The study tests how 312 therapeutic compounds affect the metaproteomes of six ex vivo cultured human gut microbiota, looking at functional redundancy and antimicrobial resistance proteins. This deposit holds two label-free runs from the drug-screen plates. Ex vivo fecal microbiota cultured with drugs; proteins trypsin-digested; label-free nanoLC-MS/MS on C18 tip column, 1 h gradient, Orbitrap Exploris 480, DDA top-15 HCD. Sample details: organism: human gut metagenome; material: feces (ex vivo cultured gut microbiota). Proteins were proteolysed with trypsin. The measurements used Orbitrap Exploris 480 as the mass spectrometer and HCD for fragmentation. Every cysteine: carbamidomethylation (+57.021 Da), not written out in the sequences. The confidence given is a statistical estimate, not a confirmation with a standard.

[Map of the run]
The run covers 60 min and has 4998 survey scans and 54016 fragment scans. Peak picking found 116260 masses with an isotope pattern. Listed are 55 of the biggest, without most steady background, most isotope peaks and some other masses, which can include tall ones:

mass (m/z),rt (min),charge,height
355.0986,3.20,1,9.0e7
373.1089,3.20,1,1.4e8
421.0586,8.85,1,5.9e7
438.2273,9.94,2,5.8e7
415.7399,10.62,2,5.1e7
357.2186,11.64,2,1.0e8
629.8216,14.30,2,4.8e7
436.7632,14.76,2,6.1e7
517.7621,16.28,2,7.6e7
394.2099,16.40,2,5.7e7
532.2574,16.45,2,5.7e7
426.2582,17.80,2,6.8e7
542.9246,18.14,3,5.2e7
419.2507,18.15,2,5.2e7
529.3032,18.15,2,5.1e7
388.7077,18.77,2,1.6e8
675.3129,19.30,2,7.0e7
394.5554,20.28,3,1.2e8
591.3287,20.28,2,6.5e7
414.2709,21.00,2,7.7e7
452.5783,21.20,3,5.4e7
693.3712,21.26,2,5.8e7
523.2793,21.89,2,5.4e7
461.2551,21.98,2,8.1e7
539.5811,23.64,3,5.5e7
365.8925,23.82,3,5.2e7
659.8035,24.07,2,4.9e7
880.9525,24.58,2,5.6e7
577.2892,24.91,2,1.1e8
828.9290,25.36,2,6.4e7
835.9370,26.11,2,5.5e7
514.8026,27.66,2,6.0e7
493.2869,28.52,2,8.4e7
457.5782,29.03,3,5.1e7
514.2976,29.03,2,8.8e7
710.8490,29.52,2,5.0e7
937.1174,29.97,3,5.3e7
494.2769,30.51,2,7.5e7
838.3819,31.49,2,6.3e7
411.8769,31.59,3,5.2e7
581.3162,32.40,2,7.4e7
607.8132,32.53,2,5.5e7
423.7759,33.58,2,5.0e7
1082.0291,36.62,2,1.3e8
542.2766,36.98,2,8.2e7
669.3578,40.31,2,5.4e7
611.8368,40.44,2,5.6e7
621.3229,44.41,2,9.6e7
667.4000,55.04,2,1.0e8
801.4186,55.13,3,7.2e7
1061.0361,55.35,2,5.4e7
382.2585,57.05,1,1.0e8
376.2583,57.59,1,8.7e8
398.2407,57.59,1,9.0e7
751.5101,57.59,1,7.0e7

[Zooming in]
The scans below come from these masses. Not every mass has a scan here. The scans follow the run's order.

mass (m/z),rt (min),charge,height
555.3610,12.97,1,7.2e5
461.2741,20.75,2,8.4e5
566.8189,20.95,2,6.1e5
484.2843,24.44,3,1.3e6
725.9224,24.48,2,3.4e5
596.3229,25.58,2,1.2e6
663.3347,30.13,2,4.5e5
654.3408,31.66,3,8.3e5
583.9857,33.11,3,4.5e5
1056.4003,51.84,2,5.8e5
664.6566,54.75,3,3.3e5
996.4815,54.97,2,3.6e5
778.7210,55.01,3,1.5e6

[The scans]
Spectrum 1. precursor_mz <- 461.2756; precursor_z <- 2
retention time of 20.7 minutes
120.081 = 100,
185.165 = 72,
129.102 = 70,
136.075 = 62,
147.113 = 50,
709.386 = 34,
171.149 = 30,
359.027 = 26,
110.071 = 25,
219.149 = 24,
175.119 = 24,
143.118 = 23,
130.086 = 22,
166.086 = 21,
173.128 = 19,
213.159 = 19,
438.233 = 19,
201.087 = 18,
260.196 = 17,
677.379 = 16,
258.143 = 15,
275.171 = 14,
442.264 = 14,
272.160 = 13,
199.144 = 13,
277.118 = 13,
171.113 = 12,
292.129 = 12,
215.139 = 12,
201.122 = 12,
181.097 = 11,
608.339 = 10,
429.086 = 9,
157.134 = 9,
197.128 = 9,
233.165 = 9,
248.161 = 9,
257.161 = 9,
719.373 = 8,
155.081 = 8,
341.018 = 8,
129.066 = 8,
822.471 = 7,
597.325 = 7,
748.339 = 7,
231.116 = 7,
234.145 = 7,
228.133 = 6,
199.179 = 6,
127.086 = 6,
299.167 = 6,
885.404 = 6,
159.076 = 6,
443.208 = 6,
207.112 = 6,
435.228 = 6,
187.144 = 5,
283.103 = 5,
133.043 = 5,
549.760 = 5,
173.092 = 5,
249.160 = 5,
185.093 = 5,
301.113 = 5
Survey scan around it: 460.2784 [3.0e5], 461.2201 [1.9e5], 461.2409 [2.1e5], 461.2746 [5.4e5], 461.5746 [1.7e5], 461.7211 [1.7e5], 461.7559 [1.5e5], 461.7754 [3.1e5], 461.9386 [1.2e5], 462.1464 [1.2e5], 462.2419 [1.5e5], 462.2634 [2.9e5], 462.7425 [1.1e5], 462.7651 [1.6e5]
Potential peptides:
1. VLTGIYQK | fairly confident
Fragment assignments:
129.102	y1-H2O
130.086	y1-NH3
136.075	imm. Y
147.113	y1
185.165	a2
213.159	b2
257.161	y2-H2O
258.143	y2-NH3
272.160	internal-LTG
275.171	y2
438.233	y3
608.339	y5
709.386	y6
822.471	y7

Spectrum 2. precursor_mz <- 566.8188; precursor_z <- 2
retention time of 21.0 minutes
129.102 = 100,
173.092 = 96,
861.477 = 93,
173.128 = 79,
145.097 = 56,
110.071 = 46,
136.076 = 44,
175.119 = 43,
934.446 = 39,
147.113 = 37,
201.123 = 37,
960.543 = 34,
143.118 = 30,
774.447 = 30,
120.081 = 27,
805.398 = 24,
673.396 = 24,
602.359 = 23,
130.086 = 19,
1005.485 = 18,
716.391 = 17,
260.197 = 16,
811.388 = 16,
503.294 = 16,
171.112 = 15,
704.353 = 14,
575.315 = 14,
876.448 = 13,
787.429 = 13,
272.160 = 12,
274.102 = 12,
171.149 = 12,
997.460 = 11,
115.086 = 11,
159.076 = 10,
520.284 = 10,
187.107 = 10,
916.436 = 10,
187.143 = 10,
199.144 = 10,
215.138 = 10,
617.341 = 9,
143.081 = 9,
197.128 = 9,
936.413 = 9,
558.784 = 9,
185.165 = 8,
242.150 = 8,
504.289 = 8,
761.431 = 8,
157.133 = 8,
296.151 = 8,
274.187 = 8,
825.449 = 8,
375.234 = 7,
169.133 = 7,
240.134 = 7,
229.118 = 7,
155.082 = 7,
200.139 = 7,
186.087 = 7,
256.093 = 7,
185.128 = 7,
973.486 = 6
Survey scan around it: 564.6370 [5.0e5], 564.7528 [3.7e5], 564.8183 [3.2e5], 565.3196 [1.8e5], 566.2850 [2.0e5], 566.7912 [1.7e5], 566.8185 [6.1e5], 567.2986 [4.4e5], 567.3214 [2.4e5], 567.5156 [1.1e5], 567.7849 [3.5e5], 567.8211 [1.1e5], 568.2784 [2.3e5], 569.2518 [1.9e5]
Potential peptides:
1. TAVSTAVQISR | confident
Fragment assignments:
145.097	a2
155.082	b2-H2O
173.092	b2
175.119	y1
272.160	b3
375.234	y3
503.294	y4
602.359	y5
673.396	y6
774.447	y7
861.477	y8
960.543	y9

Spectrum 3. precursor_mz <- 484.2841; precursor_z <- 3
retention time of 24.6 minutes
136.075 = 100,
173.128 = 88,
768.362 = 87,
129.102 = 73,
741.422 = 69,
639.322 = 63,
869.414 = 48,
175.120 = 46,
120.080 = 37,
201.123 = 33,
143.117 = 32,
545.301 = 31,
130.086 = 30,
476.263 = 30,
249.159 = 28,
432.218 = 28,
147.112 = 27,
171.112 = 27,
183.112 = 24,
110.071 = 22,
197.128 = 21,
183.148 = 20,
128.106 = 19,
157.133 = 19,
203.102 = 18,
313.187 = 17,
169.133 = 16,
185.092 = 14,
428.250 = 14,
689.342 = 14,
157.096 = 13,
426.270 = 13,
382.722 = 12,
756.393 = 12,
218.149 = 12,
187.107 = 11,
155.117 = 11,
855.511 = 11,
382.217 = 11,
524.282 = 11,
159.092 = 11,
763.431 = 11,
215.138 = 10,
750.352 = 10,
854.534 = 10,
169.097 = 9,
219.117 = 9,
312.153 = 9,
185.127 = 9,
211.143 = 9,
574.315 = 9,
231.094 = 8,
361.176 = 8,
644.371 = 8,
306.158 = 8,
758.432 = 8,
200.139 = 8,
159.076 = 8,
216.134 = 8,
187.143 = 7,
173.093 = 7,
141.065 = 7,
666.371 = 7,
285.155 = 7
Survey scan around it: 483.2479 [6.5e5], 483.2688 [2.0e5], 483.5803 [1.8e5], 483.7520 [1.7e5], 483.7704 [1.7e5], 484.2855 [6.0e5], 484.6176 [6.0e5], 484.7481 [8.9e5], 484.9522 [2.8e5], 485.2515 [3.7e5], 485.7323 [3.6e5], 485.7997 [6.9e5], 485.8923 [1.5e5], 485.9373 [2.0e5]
Potential peptides:
1. VANPSKIPVIAGER | confident
Fragment assignments:
143.117	a2
171.112	b2
175.120	y1
285.155	b3
432.218	y4
545.301	y5
644.371	y6
741.422	y7

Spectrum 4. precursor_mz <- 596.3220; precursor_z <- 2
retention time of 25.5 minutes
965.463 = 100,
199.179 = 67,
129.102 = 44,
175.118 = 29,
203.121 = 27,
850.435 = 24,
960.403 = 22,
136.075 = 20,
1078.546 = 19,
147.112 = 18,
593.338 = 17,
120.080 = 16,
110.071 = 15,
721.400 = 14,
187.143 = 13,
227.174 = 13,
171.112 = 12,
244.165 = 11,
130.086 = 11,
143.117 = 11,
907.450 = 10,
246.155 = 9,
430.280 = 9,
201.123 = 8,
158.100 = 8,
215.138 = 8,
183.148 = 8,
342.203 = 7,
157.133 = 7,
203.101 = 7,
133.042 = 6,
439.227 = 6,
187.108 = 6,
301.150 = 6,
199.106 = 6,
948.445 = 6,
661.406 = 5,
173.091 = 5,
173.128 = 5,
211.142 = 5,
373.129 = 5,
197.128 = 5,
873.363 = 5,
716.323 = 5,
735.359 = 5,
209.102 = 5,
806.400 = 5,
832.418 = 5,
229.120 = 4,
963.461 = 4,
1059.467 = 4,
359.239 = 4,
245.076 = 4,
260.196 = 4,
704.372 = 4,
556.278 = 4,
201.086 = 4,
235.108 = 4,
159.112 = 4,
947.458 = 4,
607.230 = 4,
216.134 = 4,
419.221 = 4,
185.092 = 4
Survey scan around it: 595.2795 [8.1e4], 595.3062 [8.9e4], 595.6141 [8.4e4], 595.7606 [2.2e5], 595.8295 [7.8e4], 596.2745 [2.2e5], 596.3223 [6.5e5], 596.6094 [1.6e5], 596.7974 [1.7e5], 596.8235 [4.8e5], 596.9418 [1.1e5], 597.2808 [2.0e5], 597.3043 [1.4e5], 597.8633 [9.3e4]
Potential peptides:
1. IIDEQYAIAR | confident
Fragment assignments:
136.075	imm. Y
175.118	y1
199.179	a2
227.174	b2
235.108	internal-YA
245.076	internal-DE
246.155	y2
342.203	b3
359.239	y3
430.280	y4
593.338	y5
704.372	y6-NH3
721.400	y6
832.418	y7-H2O
850.435	y7
947.458	y8-H2O
948.445	y8-NH3
965.463	y8
1078.546	y9

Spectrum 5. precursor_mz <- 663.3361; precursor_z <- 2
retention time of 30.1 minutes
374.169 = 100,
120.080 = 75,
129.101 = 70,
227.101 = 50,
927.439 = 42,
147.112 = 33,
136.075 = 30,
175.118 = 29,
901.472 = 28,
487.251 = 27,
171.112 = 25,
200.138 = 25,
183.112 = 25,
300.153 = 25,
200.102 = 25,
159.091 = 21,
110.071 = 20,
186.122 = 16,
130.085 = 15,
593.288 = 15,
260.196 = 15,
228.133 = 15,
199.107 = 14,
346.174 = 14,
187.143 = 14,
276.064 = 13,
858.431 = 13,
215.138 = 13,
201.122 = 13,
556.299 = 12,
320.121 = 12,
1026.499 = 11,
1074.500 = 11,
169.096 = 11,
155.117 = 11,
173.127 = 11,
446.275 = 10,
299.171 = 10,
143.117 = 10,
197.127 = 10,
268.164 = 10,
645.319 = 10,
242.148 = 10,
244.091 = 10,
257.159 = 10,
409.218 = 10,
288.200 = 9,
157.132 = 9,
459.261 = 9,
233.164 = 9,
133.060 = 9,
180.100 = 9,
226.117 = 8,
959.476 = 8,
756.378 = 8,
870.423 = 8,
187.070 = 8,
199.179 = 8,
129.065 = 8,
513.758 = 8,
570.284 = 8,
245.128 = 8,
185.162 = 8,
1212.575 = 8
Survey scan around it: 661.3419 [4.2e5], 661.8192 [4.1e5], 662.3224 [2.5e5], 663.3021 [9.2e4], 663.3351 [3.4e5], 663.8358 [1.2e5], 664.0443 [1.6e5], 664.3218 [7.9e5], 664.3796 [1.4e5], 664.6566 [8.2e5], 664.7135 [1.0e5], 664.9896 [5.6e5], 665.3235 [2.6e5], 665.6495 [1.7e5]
Potential peptides:
1. LGEVGNAEHMLR | confident
Fragment assignments:
110.071	imm. H
143.117	a2
171.112	b2
175.118	y1
288.200	y2
300.153	b3
513.758	y9++
556.299	y4
570.284	b6
756.378	y6
870.423	y7
927.439	y8
1026.499	y9
1212.575	y11

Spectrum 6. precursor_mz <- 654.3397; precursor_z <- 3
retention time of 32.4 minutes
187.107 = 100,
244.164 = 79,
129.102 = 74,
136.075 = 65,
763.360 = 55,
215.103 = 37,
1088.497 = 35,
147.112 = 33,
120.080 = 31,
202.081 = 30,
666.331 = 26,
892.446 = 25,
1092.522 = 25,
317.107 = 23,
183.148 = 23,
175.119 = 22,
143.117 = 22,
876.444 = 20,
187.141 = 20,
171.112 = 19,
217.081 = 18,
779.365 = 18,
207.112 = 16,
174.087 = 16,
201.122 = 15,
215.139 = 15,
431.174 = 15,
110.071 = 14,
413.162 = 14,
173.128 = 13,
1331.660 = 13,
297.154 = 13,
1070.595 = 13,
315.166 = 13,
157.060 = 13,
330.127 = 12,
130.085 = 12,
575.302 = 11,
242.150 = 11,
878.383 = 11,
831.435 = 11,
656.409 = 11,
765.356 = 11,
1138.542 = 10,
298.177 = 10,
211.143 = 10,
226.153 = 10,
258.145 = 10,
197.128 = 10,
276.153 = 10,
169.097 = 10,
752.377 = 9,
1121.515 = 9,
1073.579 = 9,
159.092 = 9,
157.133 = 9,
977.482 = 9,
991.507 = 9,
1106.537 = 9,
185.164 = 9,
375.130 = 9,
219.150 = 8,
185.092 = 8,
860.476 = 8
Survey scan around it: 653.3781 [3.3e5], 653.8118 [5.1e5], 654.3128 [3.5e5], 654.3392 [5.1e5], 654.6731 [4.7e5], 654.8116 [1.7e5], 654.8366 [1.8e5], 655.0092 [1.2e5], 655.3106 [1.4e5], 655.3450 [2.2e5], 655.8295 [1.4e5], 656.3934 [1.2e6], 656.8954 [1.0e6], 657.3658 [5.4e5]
Potential peptides:
1. NSLTTLPIGGGKGGSDFDPK | fairly confident
Fragment assignments:
120.080	imm. F
129.102	y1-H2O
130.085	y1-NH3
147.112	y1
174.087	a2
202.081	b2
226.153	y2-H2O
244.164	y2
297.154	b3-H2O
315.166	b3
317.107	internal-GGSD
666.331	y14++
1121.515	y12
1331.660	y14
Likely co-fragmented peptide: DVDTLGMADIEK, charge 2, m/z 653.81; its peaks: b2 215.103, y2 276.153, b3 330.127, b4 431.174, y5 575.302, y7 763.360, y8 876.444, y10 1092.522

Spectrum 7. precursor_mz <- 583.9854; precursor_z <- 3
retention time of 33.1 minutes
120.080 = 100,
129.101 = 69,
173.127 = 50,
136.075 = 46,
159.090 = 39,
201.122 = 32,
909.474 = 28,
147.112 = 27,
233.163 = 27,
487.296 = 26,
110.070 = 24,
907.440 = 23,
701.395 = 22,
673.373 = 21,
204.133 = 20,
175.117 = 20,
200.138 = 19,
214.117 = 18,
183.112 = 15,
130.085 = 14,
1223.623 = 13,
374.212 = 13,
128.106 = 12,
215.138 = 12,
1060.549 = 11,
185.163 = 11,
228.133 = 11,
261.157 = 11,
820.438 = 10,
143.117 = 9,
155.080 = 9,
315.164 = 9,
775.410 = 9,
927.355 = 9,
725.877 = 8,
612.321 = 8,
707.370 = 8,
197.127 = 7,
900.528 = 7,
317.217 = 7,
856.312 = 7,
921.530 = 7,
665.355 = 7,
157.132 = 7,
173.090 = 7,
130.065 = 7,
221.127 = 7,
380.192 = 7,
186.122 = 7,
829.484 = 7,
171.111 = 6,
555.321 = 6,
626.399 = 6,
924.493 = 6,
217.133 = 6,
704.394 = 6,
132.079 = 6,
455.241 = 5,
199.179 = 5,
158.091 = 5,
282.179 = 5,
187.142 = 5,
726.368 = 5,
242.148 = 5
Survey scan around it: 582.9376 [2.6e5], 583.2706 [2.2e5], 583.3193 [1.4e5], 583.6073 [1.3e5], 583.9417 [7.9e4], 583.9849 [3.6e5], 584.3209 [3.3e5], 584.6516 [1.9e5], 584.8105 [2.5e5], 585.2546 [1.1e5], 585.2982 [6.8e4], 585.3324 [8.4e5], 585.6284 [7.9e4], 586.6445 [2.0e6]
Potential peptides:
1. VTVNIYCAKPGMVIGK | confident
Fragment assignments:
129.101	y1-H2O
130.085	y1-NH3
136.075	imm. Y
147.112	y1
173.127	a2
183.112	b2-H2O
186.122	y2-H2O
201.122	b2
204.133	y2
282.179	b3-H2O
315.164	internal-TVN
317.217	y3
612.321	y11++
701.395	y7
725.877	y13++
775.410	y14++
829.484	y8
900.528	y9
1060.549	y10
1223.623	y11
Likely co-fragmented peptide: VCTHNDEAFWIQAR, charge 3, m/z 582.94; its peaks: y1 175.117, y3 374.212, y4 487.296, y5 673.373, y6 820.438, b8 927.355

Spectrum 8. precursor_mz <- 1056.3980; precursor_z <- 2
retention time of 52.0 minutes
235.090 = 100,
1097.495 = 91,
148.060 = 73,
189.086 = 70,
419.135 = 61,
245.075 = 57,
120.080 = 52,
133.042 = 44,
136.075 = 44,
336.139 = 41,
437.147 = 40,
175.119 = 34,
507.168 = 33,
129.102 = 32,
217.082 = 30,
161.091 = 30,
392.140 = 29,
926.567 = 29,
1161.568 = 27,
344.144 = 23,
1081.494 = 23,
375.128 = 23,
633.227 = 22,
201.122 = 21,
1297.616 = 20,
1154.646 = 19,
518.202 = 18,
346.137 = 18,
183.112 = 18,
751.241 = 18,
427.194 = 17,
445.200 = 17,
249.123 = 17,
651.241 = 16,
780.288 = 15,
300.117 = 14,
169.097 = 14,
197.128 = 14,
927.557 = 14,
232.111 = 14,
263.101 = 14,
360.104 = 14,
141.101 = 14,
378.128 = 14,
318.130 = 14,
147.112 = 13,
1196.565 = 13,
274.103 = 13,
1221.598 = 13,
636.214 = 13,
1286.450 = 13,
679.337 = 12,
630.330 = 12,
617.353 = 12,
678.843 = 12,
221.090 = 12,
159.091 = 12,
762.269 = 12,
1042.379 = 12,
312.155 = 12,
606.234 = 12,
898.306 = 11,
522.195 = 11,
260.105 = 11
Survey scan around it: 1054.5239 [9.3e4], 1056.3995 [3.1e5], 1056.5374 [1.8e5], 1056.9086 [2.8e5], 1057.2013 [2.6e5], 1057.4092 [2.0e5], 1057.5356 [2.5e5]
Potential peptides:
1. EFCVDEFDEDFDEVTSE | confident
Fragment assignments:
120.080	imm. F
133.042	imm. C(cam)
148.060	y1
217.082	y2-H2O
235.090	y2
249.123	a2
318.130	y3-H2O
336.139	y3
344.144	internal-VDE
360.104	internal-DED
378.128	internal-DFD
392.140	internal-DEF
419.135	b3-H2O
437.147	b3
507.168	internal-DEFD
518.202	b4-H2O
522.195	internal-FCVD
633.227	b5-H2O
651.241	b5
762.269	b6-H2O
780.288	b6
1042.379	b8
1286.450	b10

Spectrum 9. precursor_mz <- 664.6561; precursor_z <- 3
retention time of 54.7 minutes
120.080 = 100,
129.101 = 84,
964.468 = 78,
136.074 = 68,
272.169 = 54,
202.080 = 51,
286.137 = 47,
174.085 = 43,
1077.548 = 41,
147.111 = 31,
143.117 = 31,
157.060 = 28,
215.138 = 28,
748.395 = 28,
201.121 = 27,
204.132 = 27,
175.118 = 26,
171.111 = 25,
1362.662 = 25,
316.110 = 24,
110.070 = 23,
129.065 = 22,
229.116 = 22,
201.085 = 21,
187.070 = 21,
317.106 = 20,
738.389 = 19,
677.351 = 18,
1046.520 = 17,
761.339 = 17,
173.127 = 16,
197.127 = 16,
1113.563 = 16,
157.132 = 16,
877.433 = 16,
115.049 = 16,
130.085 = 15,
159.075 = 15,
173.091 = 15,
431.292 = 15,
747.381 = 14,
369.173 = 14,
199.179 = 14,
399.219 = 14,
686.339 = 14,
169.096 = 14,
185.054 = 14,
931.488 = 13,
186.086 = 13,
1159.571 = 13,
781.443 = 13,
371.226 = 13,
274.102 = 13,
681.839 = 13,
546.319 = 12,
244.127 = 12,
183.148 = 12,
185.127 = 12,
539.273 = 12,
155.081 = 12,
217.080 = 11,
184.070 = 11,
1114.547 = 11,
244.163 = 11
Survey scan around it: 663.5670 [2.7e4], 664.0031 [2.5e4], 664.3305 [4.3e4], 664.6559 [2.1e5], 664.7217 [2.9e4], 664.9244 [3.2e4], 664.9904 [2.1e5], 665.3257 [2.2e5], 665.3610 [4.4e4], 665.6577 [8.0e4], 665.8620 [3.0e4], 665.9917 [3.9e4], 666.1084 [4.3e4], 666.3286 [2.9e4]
Potential peptides:
1. NSDAEIGDIISEAMDKVGK | confident
Fragment assignments:
129.101	y1-H2O
130.085	y1-NH3
147.111	y1
174.085	a2
184.070	b2-H2O
185.054	b2-NH3
202.080	b2
204.132	y2
274.102	internal-SDA
286.137	internal-IGD
316.110	internal-DAE
317.106	b3
399.219	internal-IGDI
431.292	y4
539.273	y10++
546.319	y5
677.351	y6
681.839	y13++
738.389	y14++
748.395	y7
877.433	y8
964.468	y9
1077.548	y10

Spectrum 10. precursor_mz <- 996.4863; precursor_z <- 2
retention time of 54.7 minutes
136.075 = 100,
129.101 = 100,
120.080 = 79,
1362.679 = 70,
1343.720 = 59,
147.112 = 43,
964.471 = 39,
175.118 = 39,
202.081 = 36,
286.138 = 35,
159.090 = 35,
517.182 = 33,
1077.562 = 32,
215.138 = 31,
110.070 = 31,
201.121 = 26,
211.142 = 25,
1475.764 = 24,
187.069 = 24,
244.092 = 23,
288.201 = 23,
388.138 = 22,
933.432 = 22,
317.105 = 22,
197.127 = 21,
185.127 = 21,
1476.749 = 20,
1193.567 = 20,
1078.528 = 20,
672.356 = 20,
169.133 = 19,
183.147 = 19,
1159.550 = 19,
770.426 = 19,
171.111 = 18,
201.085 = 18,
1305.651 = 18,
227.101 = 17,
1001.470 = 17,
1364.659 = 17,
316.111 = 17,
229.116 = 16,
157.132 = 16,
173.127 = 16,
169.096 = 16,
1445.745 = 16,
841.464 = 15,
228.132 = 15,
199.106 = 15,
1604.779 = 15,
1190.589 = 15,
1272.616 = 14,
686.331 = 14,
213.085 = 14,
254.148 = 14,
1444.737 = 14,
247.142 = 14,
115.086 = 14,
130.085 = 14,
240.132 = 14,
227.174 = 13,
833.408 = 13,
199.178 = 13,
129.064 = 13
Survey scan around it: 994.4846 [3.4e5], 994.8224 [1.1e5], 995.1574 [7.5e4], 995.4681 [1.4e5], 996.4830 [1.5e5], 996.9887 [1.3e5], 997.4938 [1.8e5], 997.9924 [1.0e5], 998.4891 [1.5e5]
The same neutral mass as scan 9, in a different charge state and at about the same time. Shared peaks include that scan's b2, b3, y1, y9 and y10.
Potential peptides:
1. NSDAEIGDIISEAMDKVGK | fairly confident
Fragment assignments:
129.101	y1-H2O
130.085	y1-NH3
147.112	y1
202.081	b2
286.138	internal-IGD
316.111	internal-DAE
317.105	b3
388.138	b4
517.182	b5
964.471	y9
1077.562	y10
1305.651	y12
1362.679	y13
1475.764	y14
1604.779	y15

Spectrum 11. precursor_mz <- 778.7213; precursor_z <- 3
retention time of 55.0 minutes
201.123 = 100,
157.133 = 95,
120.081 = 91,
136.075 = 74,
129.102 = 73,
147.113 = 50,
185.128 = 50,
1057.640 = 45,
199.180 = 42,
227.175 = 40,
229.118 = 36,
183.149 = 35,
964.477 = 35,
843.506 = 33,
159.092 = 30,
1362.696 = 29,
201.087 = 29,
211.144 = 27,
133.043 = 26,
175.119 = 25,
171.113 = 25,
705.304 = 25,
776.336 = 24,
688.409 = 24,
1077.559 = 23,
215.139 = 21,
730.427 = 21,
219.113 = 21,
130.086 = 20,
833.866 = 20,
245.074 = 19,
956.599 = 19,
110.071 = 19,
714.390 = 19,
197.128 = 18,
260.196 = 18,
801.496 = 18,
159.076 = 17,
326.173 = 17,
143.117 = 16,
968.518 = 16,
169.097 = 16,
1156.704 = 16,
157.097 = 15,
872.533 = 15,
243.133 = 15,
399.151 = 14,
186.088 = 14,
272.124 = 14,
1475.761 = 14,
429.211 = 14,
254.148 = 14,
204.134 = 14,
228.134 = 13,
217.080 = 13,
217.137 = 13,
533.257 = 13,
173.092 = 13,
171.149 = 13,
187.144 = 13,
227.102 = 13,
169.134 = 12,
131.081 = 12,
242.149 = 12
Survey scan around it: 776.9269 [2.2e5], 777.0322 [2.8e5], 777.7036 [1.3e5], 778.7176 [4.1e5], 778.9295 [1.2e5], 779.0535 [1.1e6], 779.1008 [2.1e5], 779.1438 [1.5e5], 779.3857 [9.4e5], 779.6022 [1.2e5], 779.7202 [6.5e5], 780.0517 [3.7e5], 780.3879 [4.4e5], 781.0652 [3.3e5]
Compared with scan 10, this peptide measures about 342.18 Da heavier. Shared peaks include that scan's y1, y9, y10 and y13.
Potential peptides:
1. AISANSDAEIGDIISEAMDKVGK | fairly confident
Fragment assignments:
129.102	y1-H2O
130.086	y1-NH3
147.113	y1
157.133	a2
185.128	b2
204.134	y2
254.148	b3-H2O
964.477	y9
1077.559	y10
1362.696	y13

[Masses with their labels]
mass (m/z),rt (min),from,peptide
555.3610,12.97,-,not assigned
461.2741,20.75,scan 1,VLTGIYQK
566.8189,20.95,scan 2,TAVSTAVQISR
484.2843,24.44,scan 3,VANPSKIPVIAGER
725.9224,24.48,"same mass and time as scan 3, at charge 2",VANPSKIPVIAGER
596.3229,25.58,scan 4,IIDEQYAIAR
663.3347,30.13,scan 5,LGEVGNAEHMLR
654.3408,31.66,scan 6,NSLTTLPIGGGKGGSDFDPK
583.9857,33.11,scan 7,VTVNIYCAKPGMVIGK
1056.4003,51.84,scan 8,EFCVDEFDEDFDEVTSE
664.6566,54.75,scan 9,NSDAEIGDIISEAMDKVGK
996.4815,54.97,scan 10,NSDAEIGDIISEAMDKVGK
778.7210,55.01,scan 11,AISANSDAEIGDIISEAMDKVGK